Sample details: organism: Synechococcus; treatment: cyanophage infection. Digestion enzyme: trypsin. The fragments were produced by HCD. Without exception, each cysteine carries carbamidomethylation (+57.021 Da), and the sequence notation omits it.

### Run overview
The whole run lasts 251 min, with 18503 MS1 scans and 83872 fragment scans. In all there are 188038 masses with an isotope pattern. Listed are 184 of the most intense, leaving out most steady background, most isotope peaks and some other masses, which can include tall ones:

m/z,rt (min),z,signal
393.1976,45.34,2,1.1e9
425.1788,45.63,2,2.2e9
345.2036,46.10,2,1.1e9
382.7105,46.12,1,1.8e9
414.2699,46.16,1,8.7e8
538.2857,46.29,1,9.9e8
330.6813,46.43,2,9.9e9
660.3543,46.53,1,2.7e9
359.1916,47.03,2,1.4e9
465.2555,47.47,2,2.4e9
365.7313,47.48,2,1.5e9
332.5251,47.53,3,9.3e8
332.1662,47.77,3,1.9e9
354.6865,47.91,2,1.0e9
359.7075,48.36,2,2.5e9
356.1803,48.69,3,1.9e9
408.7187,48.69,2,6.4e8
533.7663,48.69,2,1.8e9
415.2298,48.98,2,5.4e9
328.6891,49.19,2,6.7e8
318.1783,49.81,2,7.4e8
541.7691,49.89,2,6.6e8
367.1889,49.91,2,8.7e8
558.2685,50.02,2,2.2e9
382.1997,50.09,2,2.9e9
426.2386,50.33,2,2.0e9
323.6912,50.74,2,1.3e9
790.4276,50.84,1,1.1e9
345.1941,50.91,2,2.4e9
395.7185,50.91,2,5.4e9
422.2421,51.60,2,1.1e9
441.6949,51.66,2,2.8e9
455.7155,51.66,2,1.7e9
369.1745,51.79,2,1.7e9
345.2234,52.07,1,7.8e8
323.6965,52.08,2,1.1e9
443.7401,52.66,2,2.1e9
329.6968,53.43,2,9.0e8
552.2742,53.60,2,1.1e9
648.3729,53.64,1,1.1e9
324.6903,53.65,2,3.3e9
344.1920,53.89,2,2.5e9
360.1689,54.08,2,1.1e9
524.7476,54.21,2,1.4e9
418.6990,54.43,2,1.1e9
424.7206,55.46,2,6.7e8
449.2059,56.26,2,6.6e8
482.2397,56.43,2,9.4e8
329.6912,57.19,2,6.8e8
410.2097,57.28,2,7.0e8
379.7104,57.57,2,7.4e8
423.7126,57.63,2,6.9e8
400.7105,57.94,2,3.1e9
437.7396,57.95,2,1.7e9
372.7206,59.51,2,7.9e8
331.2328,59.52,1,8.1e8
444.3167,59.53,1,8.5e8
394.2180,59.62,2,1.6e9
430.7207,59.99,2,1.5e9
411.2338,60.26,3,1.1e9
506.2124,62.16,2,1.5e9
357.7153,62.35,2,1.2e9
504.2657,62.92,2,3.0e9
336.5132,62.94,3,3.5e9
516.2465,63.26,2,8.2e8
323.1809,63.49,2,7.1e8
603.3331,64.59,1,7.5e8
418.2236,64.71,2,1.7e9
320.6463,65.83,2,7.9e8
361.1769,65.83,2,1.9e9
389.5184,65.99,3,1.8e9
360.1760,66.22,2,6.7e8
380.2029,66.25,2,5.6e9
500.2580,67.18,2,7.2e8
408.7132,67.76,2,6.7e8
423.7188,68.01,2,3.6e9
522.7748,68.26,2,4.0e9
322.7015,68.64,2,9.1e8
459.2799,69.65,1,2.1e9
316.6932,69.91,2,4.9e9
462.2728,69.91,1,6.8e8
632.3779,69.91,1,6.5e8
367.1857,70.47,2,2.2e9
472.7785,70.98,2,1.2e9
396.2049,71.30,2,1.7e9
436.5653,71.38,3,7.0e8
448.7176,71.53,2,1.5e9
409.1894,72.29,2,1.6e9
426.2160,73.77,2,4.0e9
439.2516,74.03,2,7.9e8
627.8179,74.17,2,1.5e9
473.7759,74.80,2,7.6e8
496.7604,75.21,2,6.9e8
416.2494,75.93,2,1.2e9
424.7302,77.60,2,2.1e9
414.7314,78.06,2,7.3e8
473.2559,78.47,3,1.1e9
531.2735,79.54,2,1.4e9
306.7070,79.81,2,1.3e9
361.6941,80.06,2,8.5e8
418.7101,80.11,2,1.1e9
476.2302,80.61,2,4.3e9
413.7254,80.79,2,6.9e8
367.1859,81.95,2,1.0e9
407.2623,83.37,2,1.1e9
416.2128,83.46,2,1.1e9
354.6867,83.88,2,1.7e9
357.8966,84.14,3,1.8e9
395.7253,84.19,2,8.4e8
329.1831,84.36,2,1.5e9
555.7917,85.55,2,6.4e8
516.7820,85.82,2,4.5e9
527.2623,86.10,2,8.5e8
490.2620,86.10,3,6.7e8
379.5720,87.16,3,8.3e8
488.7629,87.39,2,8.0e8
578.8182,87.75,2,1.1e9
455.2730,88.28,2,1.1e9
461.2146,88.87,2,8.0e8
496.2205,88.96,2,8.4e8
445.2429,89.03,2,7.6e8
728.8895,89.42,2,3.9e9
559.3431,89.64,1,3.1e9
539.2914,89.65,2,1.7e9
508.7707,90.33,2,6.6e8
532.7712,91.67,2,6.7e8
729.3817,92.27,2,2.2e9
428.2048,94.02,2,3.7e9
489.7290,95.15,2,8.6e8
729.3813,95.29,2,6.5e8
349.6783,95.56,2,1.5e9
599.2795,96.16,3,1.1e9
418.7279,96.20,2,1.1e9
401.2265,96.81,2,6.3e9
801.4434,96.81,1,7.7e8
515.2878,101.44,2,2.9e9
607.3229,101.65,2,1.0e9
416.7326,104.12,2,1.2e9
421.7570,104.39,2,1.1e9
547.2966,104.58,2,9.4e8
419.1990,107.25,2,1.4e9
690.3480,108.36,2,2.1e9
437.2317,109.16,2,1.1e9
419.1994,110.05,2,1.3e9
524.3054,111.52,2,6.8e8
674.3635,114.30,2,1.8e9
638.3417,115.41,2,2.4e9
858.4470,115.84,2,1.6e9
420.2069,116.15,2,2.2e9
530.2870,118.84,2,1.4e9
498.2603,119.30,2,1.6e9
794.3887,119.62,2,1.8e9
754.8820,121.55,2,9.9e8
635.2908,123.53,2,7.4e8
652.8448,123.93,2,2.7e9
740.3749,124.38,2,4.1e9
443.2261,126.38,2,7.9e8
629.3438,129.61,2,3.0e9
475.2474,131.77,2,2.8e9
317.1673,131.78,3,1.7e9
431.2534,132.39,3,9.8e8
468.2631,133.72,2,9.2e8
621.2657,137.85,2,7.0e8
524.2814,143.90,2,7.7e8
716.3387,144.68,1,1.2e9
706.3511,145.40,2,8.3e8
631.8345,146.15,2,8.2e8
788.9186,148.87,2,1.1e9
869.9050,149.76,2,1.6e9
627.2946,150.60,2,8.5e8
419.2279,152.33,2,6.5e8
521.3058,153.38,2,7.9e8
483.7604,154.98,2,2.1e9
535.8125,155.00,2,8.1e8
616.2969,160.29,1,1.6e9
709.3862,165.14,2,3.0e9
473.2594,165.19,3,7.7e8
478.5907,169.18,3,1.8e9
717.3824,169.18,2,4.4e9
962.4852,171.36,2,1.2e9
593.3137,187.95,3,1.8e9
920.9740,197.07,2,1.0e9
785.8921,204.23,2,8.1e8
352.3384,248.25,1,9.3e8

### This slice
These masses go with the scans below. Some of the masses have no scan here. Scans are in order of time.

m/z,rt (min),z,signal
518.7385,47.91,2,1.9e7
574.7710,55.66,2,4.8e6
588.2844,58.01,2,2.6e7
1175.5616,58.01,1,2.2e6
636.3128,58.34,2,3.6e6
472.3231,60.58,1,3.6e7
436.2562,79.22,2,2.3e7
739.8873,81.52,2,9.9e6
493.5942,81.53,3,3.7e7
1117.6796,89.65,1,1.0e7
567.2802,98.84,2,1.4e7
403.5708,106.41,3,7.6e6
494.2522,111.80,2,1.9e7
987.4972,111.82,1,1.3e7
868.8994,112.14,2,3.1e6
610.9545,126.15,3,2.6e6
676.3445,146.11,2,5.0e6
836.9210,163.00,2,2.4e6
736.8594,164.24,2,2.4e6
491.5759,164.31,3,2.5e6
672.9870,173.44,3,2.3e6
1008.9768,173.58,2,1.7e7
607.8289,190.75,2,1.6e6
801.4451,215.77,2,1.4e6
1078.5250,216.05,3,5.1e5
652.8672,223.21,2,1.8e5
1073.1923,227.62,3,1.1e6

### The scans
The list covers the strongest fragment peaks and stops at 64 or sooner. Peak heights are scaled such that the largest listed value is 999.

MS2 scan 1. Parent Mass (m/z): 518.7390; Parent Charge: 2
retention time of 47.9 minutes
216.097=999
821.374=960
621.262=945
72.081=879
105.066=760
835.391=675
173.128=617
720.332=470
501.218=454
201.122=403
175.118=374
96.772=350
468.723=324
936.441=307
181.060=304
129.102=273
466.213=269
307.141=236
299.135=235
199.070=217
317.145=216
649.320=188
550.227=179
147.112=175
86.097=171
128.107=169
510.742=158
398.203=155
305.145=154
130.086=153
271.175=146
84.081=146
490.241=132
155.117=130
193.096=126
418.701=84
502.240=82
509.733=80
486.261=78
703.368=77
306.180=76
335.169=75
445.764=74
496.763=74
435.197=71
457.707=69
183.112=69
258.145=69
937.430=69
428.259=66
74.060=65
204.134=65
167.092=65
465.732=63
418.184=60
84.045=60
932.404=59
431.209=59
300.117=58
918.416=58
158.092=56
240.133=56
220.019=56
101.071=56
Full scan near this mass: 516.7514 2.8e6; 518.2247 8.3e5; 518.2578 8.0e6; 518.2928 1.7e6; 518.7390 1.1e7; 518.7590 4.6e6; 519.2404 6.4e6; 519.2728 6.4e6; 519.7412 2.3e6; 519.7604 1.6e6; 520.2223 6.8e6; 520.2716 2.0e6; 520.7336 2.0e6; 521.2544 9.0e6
Matches: {"SQTVADQCK": "99%"}
Peaks accounted for: [(147.112, "y1 +K"), (307.141, "y2 +C"), (435.197, "y3 +Q"), (550.227, "y4 +D"), (621.262, "y5 +A"), (720.332, "y6 +V"), (821.374, "y7 +T"), (216.097, "b2 +SQ"), (317.145, "b3 +T"), (129.102, "y1-H2O"), (130.086, "y1-NH3"), (932.404, "y8-NH3"), (466.213, "y8-H2O++"), (199.070, "b2-NH3"), (299.135, "b3-H2O"), (300.117, "b3-NH3"), (398.203, "b4-H2O"), (509.733, "precursor-H2O++"), (173.128, "internal TV-CO"), (183.112, "internal TV-H2O"), (201.122, "internal TV"), (72.081, "imm(V)"), (74.060, "imm(T)"), (84.045, "imm(Q-NH3)"), (84.081, "imm(K-NH3)"), (101.071, "imm(Q)")]

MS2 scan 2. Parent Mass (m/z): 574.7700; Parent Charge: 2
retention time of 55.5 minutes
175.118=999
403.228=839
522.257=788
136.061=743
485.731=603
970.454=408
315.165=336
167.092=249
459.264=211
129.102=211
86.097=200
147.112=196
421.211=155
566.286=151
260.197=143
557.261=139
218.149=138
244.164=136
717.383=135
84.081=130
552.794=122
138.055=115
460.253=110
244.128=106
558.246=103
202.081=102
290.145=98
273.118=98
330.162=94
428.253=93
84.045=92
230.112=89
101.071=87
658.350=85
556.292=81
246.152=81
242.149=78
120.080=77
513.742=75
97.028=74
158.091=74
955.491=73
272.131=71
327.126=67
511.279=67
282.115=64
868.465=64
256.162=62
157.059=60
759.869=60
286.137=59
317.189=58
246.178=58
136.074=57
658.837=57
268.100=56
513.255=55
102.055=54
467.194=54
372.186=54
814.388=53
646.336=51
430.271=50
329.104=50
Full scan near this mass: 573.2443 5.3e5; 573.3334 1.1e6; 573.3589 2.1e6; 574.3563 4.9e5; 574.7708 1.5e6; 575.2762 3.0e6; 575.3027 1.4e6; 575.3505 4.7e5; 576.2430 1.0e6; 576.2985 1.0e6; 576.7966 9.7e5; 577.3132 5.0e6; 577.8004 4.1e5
Matches: none found

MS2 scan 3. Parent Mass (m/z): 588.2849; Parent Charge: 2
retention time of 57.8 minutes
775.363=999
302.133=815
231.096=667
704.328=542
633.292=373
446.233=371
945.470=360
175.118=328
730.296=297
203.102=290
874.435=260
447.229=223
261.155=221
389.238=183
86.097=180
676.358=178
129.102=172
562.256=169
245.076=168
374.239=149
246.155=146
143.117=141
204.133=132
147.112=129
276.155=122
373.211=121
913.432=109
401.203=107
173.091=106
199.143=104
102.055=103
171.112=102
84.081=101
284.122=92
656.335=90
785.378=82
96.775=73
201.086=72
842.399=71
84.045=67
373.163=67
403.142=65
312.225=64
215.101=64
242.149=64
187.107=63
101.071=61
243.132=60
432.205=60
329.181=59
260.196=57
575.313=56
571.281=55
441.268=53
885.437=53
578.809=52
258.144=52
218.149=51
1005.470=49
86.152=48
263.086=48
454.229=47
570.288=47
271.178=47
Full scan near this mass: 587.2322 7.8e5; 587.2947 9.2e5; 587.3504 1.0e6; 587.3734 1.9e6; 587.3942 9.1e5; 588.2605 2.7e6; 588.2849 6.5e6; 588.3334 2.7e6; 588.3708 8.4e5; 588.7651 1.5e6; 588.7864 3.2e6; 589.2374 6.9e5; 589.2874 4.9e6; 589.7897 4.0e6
Matches: {"TEAVAAADSQGR": "99%"}
Peaks accounted for: [(175.118, "y1 +R"), (447.229, "y4 +SQG"), (562.256, "y5 +D"), (633.292, "y6 +A"), (704.328, "y7 +A"), (775.363, "y8 +A"), (874.435, "y9 +V"), (945.470, "y10 +A"), (231.096, "b2 +TE"), (302.133, "b3 +A"), (401.203, "b4 +V"), (284.122, "b3-H2O"), (454.229, "b5-H2O"), (203.102, "a2"), (143.117, "internal AV-CO"), (171.112, "internal AV"), (173.091, "internal EA-CO"), (201.086, "internal EA"), (242.149, "internal AVA"), (84.045, "imm(E-H2O)"), (101.071, "imm(Q)"), (102.055, "imm(E)")]

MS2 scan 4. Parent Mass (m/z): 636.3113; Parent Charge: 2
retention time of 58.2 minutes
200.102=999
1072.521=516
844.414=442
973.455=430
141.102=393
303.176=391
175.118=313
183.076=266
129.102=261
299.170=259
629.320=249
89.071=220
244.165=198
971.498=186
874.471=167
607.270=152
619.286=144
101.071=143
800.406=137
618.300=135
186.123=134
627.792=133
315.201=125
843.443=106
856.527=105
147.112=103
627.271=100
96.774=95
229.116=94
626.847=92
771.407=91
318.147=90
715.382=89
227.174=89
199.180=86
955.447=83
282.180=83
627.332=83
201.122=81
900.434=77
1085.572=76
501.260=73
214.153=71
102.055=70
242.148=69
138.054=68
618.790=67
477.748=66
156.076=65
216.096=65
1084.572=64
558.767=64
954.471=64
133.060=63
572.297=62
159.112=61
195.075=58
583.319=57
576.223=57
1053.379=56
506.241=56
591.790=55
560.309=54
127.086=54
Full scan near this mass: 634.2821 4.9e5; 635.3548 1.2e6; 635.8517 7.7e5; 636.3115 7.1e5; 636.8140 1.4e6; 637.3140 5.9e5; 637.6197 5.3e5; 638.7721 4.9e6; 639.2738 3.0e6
Matches: {"AQVESQGAADAPK": "99%"}
Peaks accounted for: [(147.112, "y1 +K"), (244.165, "y2 +P"), (315.201, "y3 +A"), (501.260, "y5 +AD"), (572.297, "y6 +A"), (629.320, "y7 +G"), (844.414, "y9 +SQ"), (973.455, "y10 +E"), (1072.521, "y11 +V"), (200.102, "b2 +AQ"), (299.170, "b3 +V"), (129.102, "y1-H2O"), (955.447, "y10-H2O"), (591.790, "y12-H2O++"), (183.076, "b2-NH3"), (627.792, "precursor-NH3++"), (201.122, "internal VE-CO"), (216.096, "internal SQ"), (229.116, "internal VE"), (101.071, "imm(Q)"), (102.055, "imm(E)")]

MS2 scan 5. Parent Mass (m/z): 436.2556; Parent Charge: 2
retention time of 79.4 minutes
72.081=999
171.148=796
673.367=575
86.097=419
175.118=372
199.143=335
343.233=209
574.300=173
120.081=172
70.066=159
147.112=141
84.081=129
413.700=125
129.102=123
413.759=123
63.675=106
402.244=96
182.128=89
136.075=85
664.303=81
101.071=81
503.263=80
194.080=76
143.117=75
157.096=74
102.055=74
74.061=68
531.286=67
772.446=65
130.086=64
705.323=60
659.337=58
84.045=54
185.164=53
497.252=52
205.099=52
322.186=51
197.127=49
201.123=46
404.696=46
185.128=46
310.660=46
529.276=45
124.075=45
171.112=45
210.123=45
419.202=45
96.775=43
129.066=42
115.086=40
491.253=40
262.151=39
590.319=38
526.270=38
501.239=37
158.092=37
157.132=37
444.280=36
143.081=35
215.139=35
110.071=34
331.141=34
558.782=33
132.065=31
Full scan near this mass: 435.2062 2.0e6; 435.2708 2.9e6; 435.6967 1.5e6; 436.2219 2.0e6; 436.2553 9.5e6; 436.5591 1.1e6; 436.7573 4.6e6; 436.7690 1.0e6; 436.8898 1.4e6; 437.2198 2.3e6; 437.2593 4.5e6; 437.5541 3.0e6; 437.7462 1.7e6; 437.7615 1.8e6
Matches: {"VVVACPVK": "99%"}
Peaks accounted for: [(147.112, "y1 +K"), (343.233, "y3 +PV"), (503.263, "y4 +C"), (574.300, "y5 +A"), (673.367, "y6 +V"), (199.143, "b2 +VV"), (529.276, "b5 +VAC"), (129.102, "y1-H2O"), (130.086, "y1-NH3"), (171.148, "a2"), (143.117, "internal VA-CO"), (171.112, "internal VA"), (197.127, "internal PV"), (331.141, "internal VAC"), (70.066, "imm(P)"), (72.081, "imm(V)"), (84.081, "imm(K-NH3)")]

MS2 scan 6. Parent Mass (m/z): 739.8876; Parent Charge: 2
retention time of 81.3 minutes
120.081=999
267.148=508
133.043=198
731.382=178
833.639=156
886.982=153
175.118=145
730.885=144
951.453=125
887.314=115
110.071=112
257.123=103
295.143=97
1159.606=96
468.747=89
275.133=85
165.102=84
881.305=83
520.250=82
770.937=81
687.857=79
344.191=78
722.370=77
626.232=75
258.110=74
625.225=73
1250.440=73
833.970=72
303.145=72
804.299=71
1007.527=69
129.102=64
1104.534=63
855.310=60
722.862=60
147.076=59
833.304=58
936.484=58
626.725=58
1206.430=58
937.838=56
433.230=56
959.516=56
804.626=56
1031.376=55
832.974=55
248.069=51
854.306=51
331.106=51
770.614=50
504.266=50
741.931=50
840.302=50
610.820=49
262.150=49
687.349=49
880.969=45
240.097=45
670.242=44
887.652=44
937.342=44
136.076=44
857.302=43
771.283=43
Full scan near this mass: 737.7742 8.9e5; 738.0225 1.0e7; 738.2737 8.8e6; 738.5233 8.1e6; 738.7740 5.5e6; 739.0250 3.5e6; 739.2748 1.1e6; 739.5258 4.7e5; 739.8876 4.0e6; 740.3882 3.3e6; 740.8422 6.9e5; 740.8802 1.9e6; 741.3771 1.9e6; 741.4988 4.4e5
Matches: {"YRAEQTQGGLISR": "90%"}
Peaks accounted for: [(175.118, "y1 +R"), (262.150, "y2 +S"), (959.516, "y9"), (1159.606, "y11 +AE"), (520.250, "b4"), (1104.534, "b10"), (303.145, "b2-NH3"), (730.885, "precursor-H2O++"), (731.382, "precursor-NH3++"), (136.076, "imm(Y)")]

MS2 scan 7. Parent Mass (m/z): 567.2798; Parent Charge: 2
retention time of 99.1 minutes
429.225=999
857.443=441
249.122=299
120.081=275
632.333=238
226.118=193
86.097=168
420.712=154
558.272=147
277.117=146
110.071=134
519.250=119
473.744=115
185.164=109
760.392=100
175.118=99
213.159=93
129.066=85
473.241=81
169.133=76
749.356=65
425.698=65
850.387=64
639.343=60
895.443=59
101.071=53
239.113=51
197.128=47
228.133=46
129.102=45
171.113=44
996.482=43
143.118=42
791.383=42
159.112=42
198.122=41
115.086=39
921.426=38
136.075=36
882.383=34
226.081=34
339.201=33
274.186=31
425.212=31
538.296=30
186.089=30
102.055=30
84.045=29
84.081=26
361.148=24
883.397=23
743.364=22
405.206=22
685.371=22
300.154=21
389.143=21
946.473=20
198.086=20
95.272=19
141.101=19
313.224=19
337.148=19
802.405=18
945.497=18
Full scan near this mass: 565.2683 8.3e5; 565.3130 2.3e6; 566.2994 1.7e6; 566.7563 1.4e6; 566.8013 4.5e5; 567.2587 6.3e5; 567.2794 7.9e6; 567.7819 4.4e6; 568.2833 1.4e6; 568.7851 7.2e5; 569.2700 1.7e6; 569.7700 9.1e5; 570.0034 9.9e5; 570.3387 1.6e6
Matches: {"FEPQINTER": "99%"}
Peaks accounted for: [(175.118, "y1 +R"), (405.206, "y3 +TE"), (519.250, "y4 +N"), (632.333, "y5 +I"), (760.392, "y6 +Q"), (857.443, "y7 +P"), (429.225, "y7++"), (277.117, "b2 +FE"), (743.364, "y6-NH3"), (420.712, "y7-NH3++"), (249.122, "a2"), (558.272, "precursor-H2O++"), (198.122, "internal PQ-CO"), (226.118, "internal PQ"), (228.133, "internal IN"), (339.201, "internal PQI"), (84.045, "imm(E-H2O)"), (86.097, "imm(L/I)"), (101.071, "imm(Q)"), (102.055, "imm(E)"), (120.081, "imm(F)")]

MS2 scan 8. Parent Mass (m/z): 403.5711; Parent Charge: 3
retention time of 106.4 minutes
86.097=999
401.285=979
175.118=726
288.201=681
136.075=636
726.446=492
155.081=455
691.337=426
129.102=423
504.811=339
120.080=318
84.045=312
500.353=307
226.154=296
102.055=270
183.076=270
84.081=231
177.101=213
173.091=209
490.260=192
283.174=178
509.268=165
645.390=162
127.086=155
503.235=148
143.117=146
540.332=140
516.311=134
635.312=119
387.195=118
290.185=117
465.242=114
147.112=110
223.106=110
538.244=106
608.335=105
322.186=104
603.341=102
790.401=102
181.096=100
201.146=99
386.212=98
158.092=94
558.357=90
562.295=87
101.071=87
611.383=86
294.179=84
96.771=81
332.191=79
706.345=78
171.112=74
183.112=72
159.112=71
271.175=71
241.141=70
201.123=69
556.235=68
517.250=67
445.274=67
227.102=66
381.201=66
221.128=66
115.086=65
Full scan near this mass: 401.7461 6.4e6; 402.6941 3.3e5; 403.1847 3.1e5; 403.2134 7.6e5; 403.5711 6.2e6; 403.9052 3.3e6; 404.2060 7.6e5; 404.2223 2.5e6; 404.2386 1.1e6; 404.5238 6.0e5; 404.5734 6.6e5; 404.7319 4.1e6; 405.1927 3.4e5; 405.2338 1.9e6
Matches: {"EAGPKPEVLLR": "99%"}
Peaks accounted for: [(175.118, "y1 +R"), (288.201, "y2 +L"), (401.285, "y3 +L"), (201.146, "y3++"), (500.353, "y4 +V"), (726.446, "y6 +PE"), (504.811, "y9++ +GPK"), (540.332, "y10++ +A"), (158.092, "y1-NH3"), (271.175, "y2-NH3"), (611.383, "y5-H2O"), (183.076, "b2-H2O"), (465.242, "b5-H2O"), (562.295, "b6-H2O"), (691.337, "b7-H2O"), (790.401, "b8-H2O"), (102.055, "a1"), (173.091, "a2"), (127.086, "internal GP-CO"), (155.081, "internal GP"), (226.154, "internal PK"), (227.102, "internal PE"), (283.174, "internal GPK"), (84.045, "imm(E-H2O)"), (84.081, "imm(K-NH3)"), (86.097, "imm(L/I)")]

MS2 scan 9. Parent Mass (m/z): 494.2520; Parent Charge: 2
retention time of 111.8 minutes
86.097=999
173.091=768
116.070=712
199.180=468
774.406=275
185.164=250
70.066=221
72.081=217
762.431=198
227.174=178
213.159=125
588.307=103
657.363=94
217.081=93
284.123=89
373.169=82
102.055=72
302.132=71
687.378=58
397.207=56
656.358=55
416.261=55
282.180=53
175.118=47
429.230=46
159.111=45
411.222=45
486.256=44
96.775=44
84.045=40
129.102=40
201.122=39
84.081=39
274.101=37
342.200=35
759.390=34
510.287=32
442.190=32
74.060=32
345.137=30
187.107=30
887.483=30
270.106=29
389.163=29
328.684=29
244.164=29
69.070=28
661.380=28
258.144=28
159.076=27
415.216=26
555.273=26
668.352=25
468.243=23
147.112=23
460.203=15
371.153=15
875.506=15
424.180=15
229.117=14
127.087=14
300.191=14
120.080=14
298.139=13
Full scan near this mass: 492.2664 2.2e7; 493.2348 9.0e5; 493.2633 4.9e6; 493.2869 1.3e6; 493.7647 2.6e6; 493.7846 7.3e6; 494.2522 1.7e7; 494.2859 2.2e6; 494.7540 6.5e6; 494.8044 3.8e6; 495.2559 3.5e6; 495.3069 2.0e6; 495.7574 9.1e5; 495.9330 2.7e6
Matches: {"IIDSVASEGP": "99%"}
Peaks accounted for: [(116.070, "y1 +P"), (173.091, "y2 +G"), (302.132, "y3 +E"), (389.163, "y4 +S"), (460.203, "y5 +A"), (227.174, "b2 +II"), (342.200, "b3 +D"), (429.230, "b4 +S"), (284.123, "y3-H2O"), (371.153, "y4-H2O"), (442.190, "y5-H2O"), (411.222, "b4-H2O"), (510.287, "b5-H2O"), (668.352, "b7-H2O"), (199.180, "a2"), (159.076, "internal AS"), (159.111, "internal SV-CO"), (187.107, "internal SV"), (201.122, "internal ID-CO"), (217.081, "internal SE"), (229.117, "internal ID"), (258.144, "internal SVA"), (274.101, "internal SEG"), (345.137, "internal ASEG"), (373.169, "internal DSVA"), (415.216, "internal IDSV"), (70.066, "imm(P)"), (72.081, "imm(V)"), (84.045, "imm(E-H2O)"), (86.097, "imm(L/I)"), (102.055, "imm(E)")]

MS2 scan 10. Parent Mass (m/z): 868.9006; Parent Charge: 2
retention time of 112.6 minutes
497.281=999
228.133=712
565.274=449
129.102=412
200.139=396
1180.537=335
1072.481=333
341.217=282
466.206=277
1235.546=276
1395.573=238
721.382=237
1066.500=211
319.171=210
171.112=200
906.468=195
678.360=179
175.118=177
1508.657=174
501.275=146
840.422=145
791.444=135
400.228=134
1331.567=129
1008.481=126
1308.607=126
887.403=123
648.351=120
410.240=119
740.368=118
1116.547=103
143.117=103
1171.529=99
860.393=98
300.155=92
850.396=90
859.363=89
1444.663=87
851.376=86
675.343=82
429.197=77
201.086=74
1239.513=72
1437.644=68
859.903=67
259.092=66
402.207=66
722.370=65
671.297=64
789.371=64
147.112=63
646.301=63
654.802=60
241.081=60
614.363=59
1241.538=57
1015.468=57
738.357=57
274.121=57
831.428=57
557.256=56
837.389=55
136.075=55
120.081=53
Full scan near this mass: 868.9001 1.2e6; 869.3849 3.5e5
Matches: {"VAEEQNCDLIVM[Oxidation]GSR": "99%"}
Peaks accounted for: [(175.118, "y1 +R"), (319.171, "y3 +GS"), (466.206, "y4 +M[Oxidation]"), (565.274, "y5 +V"), (678.360, "y6 +I"), (791.444, "y7 +L"), (906.468, "y8 +D"), (1066.500, "y9 +C"), (1180.537, "y10 +N"), (1308.607, "y11 +Q"), (654.802, "y11++"), (1437.644, "y12 +E"), (171.112, "b2 +VA"), (300.155, "b3 +E"), (429.197, "b4 +E"), (557.256, "b5 +Q"), (671.297, "b6 +N"), (402.207, "y4-CH4SO"), (501.275, "y5-CH4SO"), (614.363, "y6-CH4SO"), (1116.547, "y10-CH4SO"), (143.117, "a2"), (860.393, "precursor-NH3++")]

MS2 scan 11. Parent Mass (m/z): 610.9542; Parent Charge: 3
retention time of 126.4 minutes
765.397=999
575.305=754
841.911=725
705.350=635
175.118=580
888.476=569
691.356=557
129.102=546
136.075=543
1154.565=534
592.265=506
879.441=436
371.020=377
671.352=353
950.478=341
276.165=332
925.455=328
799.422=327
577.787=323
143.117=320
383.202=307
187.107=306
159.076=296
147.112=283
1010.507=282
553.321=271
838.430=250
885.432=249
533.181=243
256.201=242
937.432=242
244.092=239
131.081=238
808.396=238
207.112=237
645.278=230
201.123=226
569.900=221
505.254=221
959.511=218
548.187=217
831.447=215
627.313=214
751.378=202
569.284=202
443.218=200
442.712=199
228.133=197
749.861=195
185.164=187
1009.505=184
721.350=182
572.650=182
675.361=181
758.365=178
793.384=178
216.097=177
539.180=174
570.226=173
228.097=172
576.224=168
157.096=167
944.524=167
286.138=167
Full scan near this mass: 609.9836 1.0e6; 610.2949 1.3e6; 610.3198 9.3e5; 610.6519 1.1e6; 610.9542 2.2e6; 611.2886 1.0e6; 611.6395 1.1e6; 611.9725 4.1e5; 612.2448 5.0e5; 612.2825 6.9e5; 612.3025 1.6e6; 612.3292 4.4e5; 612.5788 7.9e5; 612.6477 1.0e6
Matches: {"ASSSGGMVGFANPDQHLR": "99%"}
Peaks accounted for: [(175.118, "y1 +R"), (553.321, "y4 +QHL"), (765.397, "y6 +PD"), (383.202, "y6++"), (879.441, "y7 +N"), (950.478, "y8 +A"), (1154.565, "y10 +GF"), (577.787, "y10++"), (721.350, "y13++ +GMV"), (749.861, "y14++ +G"), (793.384, "y15++ +S"), (159.076, "b2 +AS"), (228.097, "b3-H2O"), (131.081, "a2")]

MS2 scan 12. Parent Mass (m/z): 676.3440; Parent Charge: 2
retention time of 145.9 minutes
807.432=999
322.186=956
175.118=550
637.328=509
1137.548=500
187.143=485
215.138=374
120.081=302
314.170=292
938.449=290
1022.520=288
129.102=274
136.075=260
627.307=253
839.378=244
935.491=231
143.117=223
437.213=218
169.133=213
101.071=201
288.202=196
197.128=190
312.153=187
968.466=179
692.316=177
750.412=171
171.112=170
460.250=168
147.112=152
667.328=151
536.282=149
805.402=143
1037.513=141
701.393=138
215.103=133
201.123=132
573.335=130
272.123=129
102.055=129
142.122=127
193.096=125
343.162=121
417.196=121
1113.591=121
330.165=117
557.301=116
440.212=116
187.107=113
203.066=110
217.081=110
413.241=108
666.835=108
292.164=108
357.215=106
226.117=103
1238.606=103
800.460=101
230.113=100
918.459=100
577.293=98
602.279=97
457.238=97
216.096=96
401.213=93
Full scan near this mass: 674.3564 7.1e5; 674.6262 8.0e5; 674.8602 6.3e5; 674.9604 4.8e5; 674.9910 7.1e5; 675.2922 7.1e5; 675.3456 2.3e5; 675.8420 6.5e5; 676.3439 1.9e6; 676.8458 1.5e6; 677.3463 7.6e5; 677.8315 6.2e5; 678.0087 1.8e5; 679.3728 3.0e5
Matches: {"LTDSQGLTVDFR": "99%"}
Peaks accounted for: [(175.118, "y1 +R"), (322.186, "y2 +F"), (437.213, "y3 +D"), (536.282, "y4 +V"), (637.328, "y5 +T"), (750.412, "y6 +L"), (807.432, "y7 +G"), (935.491, "y8 +Q"), (1022.520, "y9 +S"), (1137.548, "y10 +D"), (1238.606, "y11 +T"), (215.138, "b2 +LT"), (330.165, "b3 +D"), (417.196, "b4 +S"), (602.279, "b6 +QG"), (918.459, "y8-NH3"), (197.128, "b2-H2O"), (312.153, "b3-H2O"), (187.143, "a2"), (143.117, "internal GL-CO"), (171.112, "internal GL"), (187.107, "internal VD-CO"), (201.123, "internal TV"), (203.066, "internal DS"), (215.103, "internal VD"), (216.096, "internal SQ"), (217.081, "internal TD"), (101.071, "imm(Q)"), (120.081, "imm(F)")]

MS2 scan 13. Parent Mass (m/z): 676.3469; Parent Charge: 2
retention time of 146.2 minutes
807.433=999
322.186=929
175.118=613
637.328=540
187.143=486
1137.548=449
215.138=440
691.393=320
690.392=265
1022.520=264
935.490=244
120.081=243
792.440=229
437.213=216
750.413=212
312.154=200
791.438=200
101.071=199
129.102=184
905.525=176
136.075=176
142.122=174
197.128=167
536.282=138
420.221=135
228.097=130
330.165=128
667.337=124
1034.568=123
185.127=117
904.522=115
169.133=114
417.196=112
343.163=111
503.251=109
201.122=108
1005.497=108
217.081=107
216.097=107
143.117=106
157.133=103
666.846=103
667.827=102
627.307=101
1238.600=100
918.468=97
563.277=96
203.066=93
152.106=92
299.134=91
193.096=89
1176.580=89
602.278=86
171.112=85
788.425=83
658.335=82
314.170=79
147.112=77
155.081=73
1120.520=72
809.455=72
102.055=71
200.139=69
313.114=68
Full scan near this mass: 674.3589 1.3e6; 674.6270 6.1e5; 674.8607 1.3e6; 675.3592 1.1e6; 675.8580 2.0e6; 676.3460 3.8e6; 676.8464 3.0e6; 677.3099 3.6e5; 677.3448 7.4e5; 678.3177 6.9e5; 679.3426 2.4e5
Same precursor as scan 12 and at about the same time. Recurring here: that scan's y4, y5, y6, y7, y8, y9, y10 and y11.
Matches: {"LTDSQGLTVDFR": "99%"}
Peaks accounted for: [(175.118, "y1 +R"), (322.186, "y2 +F"), (437.213, "y3 +D"), (536.282, "y4 +V"), (637.328, "y5 +T"), (750.413, "y6 +L"), (807.433, "y7 +G"), (935.490, "y8 +Q"), (1022.520, "y9 +S"), (1137.548, "y10 +D"), (1238.600, "y11 +T"), (215.138, "b2 +LT"), (330.165, "b3 +D"), (417.196, "b4 +S"), (602.278, "b6 +QG"), (918.468, "y8-NH3"), (1005.497, "y9-NH3"), (503.251, "y9-NH3++"), (1120.520, "y10-NH3"), (197.128, "b2-H2O"), (312.154, "b3-H2O"), (187.143, "a2"), (667.337, "precursor-H2O++"), (667.827, "precursor-NH3++"), (143.117, "internal GL-CO"), (171.112, "internal GL"), (201.122, "internal TV"), (203.066, "internal DS"), (216.097, "internal SQ"), (217.081, "internal TD"), (101.071, "imm(Q)"), (120.081, "imm(F)")]

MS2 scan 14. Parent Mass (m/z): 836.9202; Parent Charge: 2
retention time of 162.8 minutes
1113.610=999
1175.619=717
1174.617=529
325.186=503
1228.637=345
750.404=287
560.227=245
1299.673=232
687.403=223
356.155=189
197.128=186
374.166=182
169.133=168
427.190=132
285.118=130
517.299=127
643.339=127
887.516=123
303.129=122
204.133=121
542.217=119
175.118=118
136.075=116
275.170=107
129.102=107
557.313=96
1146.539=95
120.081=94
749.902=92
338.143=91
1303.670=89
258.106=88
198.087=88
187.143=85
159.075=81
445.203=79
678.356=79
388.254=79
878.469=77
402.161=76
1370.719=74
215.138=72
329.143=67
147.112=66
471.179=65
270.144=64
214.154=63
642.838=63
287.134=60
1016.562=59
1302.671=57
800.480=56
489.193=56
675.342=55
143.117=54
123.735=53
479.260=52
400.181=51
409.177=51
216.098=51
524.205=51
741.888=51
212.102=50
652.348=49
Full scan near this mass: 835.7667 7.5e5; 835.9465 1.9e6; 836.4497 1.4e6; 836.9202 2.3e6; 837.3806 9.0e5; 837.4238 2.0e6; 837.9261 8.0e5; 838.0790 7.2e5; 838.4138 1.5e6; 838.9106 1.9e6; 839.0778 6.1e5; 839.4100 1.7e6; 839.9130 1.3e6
Matches: {"ASGSAADPESIGIELAGK": "99%"}
Peaks accounted for: [(147.112, "y1 +K"), (204.133, "y2 +G"), (275.170, "y3 +A"), (388.254, "y4 +L"), (517.299, "y5 +E"), (687.403, "y7 +GI"), (800.480, "y8 +I"), (887.516, "y9 +S"), (1016.562, "y10 +E"), (1113.610, "y11 +P"), (557.313, "y11++"), (1228.637, "y12 +D"), (1299.673, "y13 +A"), (1370.719, "y14 +A"), (159.075, "b2 +AS"), (216.098, "b3 +G"), (303.129, "b4 +S"), (374.166, "b5 +A"), (445.203, "b6 +A"), (560.227, "b7 +D"), (129.102, "y1-H2O"), (198.087, "b3-H2O"), (285.118, "b4-H2O"), (356.155, "b5-H2O"), (427.190, "b6-H2O"), (542.217, "b7-H2O"), (258.106, "internal AAD"), (287.134, "internal GSAA")]

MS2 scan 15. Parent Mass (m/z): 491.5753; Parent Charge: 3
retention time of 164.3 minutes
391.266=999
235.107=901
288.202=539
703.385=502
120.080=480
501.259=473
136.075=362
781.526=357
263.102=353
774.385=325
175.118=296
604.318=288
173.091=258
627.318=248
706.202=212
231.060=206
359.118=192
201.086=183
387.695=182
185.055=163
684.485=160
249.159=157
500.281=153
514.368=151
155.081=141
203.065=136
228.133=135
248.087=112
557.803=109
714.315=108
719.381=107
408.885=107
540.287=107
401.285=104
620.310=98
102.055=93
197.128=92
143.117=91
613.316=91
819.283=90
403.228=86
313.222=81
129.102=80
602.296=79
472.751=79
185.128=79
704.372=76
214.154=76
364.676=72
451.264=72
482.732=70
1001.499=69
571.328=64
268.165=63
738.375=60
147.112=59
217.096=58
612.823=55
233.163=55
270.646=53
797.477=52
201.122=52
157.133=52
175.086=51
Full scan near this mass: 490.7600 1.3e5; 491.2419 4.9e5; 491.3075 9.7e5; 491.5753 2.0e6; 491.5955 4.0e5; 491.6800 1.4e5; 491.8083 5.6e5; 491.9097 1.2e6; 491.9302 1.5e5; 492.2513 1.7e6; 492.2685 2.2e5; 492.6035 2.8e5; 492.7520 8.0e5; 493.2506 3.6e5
Matches: {"DDQLGGIFSHDIR": "99%"}
Peaks accounted for: [(175.118, "y1 +R"), (288.202, "y2 +I"), (403.228, "y3 +D"), (540.287, "y4 +H"), (270.646, "y4++"), (627.318, "y5 +S"), (774.385, "y6 +F"), (387.695, "y6++"), (472.751, "y8++ +GI"), (501.259, "y9++ +G"), (557.803, "y10++ +L"), (231.060, "b2 +DD"), (359.118, "b3 +Q"), (612.823, "y11-H2O++"), (613.316, "y11-NH3++"), (203.065, "a2"), (228.133, "internal LGG"), (120.080, "imm(F)")]

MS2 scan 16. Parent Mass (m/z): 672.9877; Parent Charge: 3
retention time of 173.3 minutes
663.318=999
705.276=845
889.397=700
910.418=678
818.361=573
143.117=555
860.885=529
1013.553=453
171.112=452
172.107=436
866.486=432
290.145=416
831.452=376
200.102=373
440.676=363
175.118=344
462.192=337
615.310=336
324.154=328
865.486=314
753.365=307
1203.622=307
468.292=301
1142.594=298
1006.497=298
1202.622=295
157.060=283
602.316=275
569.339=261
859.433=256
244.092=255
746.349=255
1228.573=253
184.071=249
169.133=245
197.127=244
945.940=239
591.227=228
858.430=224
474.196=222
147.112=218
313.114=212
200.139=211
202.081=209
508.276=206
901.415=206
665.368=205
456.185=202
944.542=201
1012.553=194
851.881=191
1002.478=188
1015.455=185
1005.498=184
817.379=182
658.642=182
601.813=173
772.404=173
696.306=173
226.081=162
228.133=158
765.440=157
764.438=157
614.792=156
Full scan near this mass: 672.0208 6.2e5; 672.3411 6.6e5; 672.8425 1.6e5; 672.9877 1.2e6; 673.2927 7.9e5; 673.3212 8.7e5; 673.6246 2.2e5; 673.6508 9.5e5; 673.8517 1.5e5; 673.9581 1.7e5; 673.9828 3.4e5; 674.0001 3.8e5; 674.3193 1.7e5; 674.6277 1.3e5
Matches: {"ENFTVTPPEIALNEGDDR": "99%"}
Peaks accounted for: [(175.118, "y1 +R"), (290.145, "y2 +D"), (462.192, "y4 +GD"), (705.276, "y6 +NE"), (818.361, "y7 +L"), (889.397, "y8 +A"), (1002.478, "y9 +I"), (1228.573, "y11 +PE"), (614.792, "y11++"), (663.318, "y12++ +P"), (244.092, "b2 +EN"), (226.081, "b2-H2O"), (474.196, "b4-H2O"), (324.154, "internal PPE"), (508.276, "internal PPEIA")]

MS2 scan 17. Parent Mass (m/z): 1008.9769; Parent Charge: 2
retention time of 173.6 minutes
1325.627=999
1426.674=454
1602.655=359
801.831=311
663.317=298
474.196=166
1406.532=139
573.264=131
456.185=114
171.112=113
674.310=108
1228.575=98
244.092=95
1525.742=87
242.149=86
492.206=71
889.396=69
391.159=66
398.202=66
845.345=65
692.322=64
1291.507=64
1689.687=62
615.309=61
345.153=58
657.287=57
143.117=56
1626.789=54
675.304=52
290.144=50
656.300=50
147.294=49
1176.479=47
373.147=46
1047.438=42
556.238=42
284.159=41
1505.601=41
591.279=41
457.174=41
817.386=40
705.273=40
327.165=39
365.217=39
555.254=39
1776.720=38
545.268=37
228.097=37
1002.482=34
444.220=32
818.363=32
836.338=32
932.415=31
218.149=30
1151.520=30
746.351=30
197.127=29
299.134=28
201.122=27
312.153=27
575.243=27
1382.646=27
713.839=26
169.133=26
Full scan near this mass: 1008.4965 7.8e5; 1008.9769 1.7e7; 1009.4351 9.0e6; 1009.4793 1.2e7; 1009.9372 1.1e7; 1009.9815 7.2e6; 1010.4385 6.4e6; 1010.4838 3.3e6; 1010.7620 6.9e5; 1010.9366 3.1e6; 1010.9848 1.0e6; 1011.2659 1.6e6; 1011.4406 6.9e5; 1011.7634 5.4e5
The same neutral mass as scan 16, in a different charge state and at about the same time. Shared peaks include scan 16's b2, y2, y6, y7, y8, y9, y11 and y12++.
Matches: {"ENFTVTPPEIALNEGDDR": "99%"}
Peaks accounted for: [(290.144, "y2 +DR"), (705.273, "y6"), (818.363, "y7 +L"), (889.396, "y8 +A"), (1002.482, "y9 +I"), (1228.575, "y11 +PE"), (1325.627, "y12 +P"), (663.317, "y12++"), (1426.674, "y13 +T"), (713.839, "y13++"), (1525.742, "y14 +V"), (1626.789, "y15 +T"), (244.092, "b2 +EN"), (391.159, "b3 +F"), (492.206, "b4 +T"), (591.279, "b5 +V"), (692.322, "b6 +T"), (373.147, "b3-H2O"), (474.196, "b4-H2O"), (573.264, "b5-H2O"), (674.310, "b6-H2O"), (201.122, "internal TV")]

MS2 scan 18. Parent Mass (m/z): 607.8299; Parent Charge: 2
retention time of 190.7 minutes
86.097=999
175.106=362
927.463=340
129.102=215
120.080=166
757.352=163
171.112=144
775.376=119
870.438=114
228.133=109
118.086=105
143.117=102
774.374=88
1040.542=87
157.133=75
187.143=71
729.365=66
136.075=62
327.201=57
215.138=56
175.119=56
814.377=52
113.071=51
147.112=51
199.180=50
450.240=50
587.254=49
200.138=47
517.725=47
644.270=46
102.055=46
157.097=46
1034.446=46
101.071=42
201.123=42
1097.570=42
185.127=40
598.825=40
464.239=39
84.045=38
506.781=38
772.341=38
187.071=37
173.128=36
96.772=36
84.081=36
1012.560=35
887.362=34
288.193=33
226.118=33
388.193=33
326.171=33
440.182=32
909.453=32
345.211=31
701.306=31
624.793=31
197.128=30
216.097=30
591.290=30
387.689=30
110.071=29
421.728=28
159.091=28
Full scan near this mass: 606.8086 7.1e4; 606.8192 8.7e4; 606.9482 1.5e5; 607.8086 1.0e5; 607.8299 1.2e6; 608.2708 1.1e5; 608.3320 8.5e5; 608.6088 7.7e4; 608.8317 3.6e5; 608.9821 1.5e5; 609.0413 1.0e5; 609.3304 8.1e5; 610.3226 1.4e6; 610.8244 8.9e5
Matches: {"SQSHFGLIGLGV": "99%"}
Peaks accounted for: [(118.086, "y1 +V"), (175.106, "y2 +G"), (288.193, "y3 +L"), (345.211, "y4 +G"), (216.097, "b2 +SQ"), (440.182, "b4 +SH"), (587.254, "b5 +F"), (644.270, "b6 +G"), (757.352, "b7 +L"), (870.438, "b8 +I"), (927.463, "b9 +G"), (464.239, "b9++"), (1040.542, "b10 +L"), (1097.570, "b11 +G"), (157.097, "y2-H2O"), (327.201, "y4-H2O"), (909.453, "b9-H2O"), (729.365, "a7"), (598.825, "precursor-H2O++"), (143.117, "internal GL-CO"), (171.112, "internal GL"), (228.133, "internal GLG"), (84.045, "imm(Q-NH3)"), (86.097, "imm(L/I)"), (101.071, "imm(Q)"), (110.071, "imm(H)"), (120.080, "imm(F)")]

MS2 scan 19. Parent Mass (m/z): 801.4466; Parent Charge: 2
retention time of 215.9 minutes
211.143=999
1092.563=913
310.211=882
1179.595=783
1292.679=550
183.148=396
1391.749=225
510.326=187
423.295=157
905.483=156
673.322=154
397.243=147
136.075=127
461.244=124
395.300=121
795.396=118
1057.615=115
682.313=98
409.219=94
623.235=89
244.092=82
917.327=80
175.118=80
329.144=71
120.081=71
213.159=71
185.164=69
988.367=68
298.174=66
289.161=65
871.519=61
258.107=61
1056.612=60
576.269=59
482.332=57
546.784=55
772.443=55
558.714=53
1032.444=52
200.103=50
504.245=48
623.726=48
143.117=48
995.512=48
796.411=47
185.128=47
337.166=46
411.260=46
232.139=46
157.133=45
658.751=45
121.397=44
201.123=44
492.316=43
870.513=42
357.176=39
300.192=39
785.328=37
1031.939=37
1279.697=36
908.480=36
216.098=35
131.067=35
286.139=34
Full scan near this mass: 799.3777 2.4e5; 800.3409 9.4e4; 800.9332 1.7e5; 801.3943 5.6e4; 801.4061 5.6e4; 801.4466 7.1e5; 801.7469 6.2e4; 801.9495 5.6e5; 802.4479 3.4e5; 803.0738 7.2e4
Matches: {"PLVISPSILSADFSR": "99%"}
Peaks accounted for: [(175.118, "y1 +R"), (409.219, "y3 +FS"), (682.313, "y6 +SAD"), (795.396, "y7 +L"), (908.480, "y8 +I"), (995.512, "y9 +S"), (1092.563, "y10 +P"), (546.784, "y10++"), (1179.595, "y11 +S"), (1292.679, "y12 +I"), (1391.749, "y13 +V"), (211.143, "b2 +PL"), (310.211, "b3 +V"), (423.295, "b4 +I"), (510.326, "b5 +S"), (492.316, "b5-H2O"), (183.148, "a2"), (395.300, "a4"), (482.332, "a5"), (185.164, "internal LV-CO"), (201.123, "internal IS"), (213.159, "internal LV"), (298.174, "internal ISP"), (300.192, "internal VIS"), (397.243, "internal VISP"), (411.260, "internal PSIL"), (120.081, "imm(F)")]

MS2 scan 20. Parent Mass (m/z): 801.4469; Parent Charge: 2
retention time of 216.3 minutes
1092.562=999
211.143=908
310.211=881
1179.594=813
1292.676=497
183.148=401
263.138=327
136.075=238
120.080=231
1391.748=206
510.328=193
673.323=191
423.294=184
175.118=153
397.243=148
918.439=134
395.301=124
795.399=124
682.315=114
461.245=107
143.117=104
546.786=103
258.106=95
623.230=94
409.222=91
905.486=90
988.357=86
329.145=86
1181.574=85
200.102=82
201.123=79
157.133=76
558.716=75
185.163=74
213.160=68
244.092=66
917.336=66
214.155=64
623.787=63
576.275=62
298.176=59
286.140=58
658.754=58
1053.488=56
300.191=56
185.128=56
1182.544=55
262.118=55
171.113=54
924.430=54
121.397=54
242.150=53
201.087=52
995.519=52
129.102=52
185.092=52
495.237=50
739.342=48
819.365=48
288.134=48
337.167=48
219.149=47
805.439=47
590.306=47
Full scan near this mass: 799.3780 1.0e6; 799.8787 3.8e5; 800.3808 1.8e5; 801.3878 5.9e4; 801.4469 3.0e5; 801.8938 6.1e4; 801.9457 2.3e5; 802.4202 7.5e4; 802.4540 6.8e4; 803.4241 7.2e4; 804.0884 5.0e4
Same precursor as scan 19 and at about the same time. The peaks in common include scan 19's y6, y7, y9, y10, y10++, y11, y12 and y13.
Matches: {"PLVISPSILSADFSR": "99%"}
Peaks accounted for: [(175.118, "y1 +R"), (409.222, "y3 +FS"), (682.315, "y6 +SAD"), (795.399, "y7 +L"), (995.519, "y9 +SI"), (1092.562, "y10 +P"), (546.786, "y10++"), (1179.594, "y11 +S"), (590.306, "y11++"), (1292.676, "y12 +I"), (1391.748, "y13 +V"), (211.143, "b2 +PL"), (310.211, "b3 +V"), (423.294, "b4 +I"), (510.328, "b5 +S"), (183.148, "a2"), (395.301, "a4"), (185.092, "internal SP"), (185.163, "internal LV-CO"), (201.123, "internal IS"), (213.160, "internal LV"), (298.176, "internal ISP"), (300.191, "internal VIS"), (397.243, "internal VISP"), (120.080, "imm(F)")]

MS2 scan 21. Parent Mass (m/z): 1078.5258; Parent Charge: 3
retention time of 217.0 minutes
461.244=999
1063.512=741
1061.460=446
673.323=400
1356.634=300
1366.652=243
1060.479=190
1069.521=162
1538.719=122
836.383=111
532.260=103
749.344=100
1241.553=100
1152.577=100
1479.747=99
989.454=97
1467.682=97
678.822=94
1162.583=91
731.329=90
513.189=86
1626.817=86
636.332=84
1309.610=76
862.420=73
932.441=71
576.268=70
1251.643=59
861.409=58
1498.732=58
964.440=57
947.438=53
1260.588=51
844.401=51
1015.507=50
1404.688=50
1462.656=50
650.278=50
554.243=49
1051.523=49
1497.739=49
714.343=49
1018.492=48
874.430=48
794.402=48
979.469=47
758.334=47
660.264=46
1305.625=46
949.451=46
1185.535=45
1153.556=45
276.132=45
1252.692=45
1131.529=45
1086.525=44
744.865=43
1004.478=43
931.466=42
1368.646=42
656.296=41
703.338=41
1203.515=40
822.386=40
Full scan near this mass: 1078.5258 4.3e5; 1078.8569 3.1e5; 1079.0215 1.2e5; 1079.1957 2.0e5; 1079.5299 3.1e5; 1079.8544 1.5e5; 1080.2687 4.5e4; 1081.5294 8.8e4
Matches: {"GFAASDTVLSSSSLVSSVATGM[Oxidation]VPSGWSATTTR": "90%"}
Peaks accounted for: [(636.332, "y6"), (1063.512, "y10"), (532.260, "y10++"), (1162.583, "y11 +V"), (1309.610, "y12 +M[Oxidation]"), (1366.652, "y13 +G"), (1467.682, "y14 +T"), (1538.719, "y15 +A"), (276.132, "b3 +GFA"), (650.278, "b7"), (749.344, "b8 +V"), (862.420, "b9 +L"), (949.451, "b10 +S"), (861.409, "y8-H2O"), (947.438, "y19-NH3++"), (731.329, "b8-H2O"), (931.466, "b10-H2O"), (1018.492, "b11-H2O"), (1305.625, "b14-H2O"), (1404.688, "b15-H2O")]

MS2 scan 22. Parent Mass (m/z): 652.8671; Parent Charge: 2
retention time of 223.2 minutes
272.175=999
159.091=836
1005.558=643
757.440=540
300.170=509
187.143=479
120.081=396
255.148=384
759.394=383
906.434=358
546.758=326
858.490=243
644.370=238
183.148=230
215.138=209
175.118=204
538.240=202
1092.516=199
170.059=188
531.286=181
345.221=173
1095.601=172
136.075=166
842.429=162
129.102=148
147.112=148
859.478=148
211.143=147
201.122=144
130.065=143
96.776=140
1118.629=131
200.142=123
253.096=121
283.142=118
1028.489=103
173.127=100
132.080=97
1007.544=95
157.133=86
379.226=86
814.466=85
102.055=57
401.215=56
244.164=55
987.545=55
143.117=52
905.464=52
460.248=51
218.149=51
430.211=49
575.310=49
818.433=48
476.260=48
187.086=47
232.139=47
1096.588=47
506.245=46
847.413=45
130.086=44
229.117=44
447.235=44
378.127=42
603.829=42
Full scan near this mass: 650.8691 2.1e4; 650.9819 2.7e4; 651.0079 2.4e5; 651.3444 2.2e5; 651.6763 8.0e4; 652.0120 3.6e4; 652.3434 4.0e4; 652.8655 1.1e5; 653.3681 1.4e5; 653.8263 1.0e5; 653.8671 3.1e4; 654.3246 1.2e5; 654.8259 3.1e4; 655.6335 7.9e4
Matches: {"WLFTPLASLEK": "99%"}
Peaks accounted for: [(147.112, "y1 +K"), (757.440, "y7"), (379.226, "y7++"), (858.490, "y8 +T"), (1005.558, "y9 +F"), (1118.629, "y10 +L"), (300.170, "b2 +WL"), (447.235, "b3 +F"), (129.102, "y1-H2O"), (130.086, "y1-NH3"), (987.545, "y9-H2O"), (272.175, "a2"), (173.127, "internal SL-CO"), (183.148, "internal PL-CO"), (201.122, "internal SL"), (211.143, "internal PL"), (102.055, "imm(E)"), (120.081, "imm(F)"), (159.091, "imm(W)")]
Likely also present: TLWM[Oxidation]DLADLGR [z=2] - y1 175.118, b2 215.138, y2 232.139, y3 345.221, b3 401.215, y4 460.248, y5 531.286, y6 644.370, y7 759.394, y8 906.434, y9 1092.516

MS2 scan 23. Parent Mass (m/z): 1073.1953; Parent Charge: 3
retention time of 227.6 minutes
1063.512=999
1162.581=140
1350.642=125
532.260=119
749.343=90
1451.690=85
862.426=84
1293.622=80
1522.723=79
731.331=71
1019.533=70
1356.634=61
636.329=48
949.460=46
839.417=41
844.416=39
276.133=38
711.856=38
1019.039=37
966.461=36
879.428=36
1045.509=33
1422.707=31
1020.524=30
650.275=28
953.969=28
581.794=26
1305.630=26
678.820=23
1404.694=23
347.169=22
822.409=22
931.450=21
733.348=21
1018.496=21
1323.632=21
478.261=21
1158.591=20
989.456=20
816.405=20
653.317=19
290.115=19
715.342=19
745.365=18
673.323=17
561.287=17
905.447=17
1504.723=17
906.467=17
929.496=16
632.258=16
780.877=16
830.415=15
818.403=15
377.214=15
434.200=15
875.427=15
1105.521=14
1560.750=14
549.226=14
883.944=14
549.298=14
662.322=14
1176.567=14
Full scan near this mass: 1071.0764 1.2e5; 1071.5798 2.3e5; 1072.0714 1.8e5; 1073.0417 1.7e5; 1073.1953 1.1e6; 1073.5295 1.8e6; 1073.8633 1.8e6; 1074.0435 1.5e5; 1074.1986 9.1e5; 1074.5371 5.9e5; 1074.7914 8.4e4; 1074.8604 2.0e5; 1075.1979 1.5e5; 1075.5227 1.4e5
Against scan 21, this peptide measures about 15.99 Da lighter. The peaks in common include scan 21's b7, b8, b9, b10, y6, y10, y10++ and y11. Shifted by that mass: that scan's y12 to 1293.622, y13 to 1350.642, y14 to 1451.690, y15 to 1522.723.
Matches: {"GFAASDTVLSSSSLVSSVATGMVPSGWSATTTR": "99%"}
Peaks accounted for: [(377.214, "y3 +TTR"), (478.261, "y4 +T"), (549.298, "y5 +A"), (636.329, "y6 +S"), (822.409, "y7 +W"), (879.428, "y8 +G"), (966.461, "y9 +S"), (1063.512, "y10 +P"), (532.260, "y10++"), (1162.581, "y11 +V"), (581.794, "y11++"), (1293.622, "y12 +M"), (1350.642, "y13 +G"), (1451.690, "y14 +T"), (1522.723, "y15 +A"), (276.133, "b3 +GFA"), (347.169, "b4 +A"), (434.200, "b5 +S"), (549.226, "b6 +D"), (650.275, "b7 +T"), (749.343, "b8 +V"), (862.426, "b9 +L"), (949.460, "b10 +S"), (1323.632, "b14"), (1422.707, "b15 +V"), (1045.509, "y10-H2O"), (1504.723, "y15-H2O"), (731.331, "b8-H2O"), (844.416, "b9-H2O"), (931.450, "b10-H2O"), (1105.521, "b12-H2O"), (1305.630, "b14-H2O"), (1404.694, "b15-H2O"), (290.115, "internal TGM")]

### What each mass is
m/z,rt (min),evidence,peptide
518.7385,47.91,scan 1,SQTVADQCK
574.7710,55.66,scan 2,unknown
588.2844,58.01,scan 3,TEAVAAADSQGR
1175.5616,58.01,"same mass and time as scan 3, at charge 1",TEAVAAADSQGR
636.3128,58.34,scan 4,AQVESQGAADAPK
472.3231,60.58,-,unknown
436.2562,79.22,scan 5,VVVACPVK
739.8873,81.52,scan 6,YRAEQTQGGLISR
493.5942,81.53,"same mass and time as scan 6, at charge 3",YRAEQTQGGLISR
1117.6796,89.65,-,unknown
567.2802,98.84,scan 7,FEPQINTER
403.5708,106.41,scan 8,EAGPKPEVLLR
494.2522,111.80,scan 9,IIDSVASEGP
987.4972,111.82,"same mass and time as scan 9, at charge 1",IIDSVASEGP
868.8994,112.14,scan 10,VAEEQNCDLIVM[Oxidation]GSR
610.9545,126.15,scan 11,ASSSGGMVGFANPDQHLR
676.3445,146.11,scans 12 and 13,LTDSQGLTVDFR
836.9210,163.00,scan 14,ASGSAADPESIGIELAGK
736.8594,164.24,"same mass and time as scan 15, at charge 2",DDQLGGIFSHDIR
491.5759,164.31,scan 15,DDQLGGIFSHDIR
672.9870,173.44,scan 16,ENFTVTPPEIALNEGDDR
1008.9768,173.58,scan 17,ENFTVTPPEIALNEGDDR
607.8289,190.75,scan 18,SQSHFGLIGLGV
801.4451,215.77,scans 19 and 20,PLVISPSILSADFSR
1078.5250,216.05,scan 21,GFAASDTVLSSSSLVSSVATGM[Oxidation]VPSGWSATTTR
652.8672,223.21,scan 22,WLFTPLASLEK
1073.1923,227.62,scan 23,GFAASDTVLSSSSLVSSVATGMVPSGWSATTTR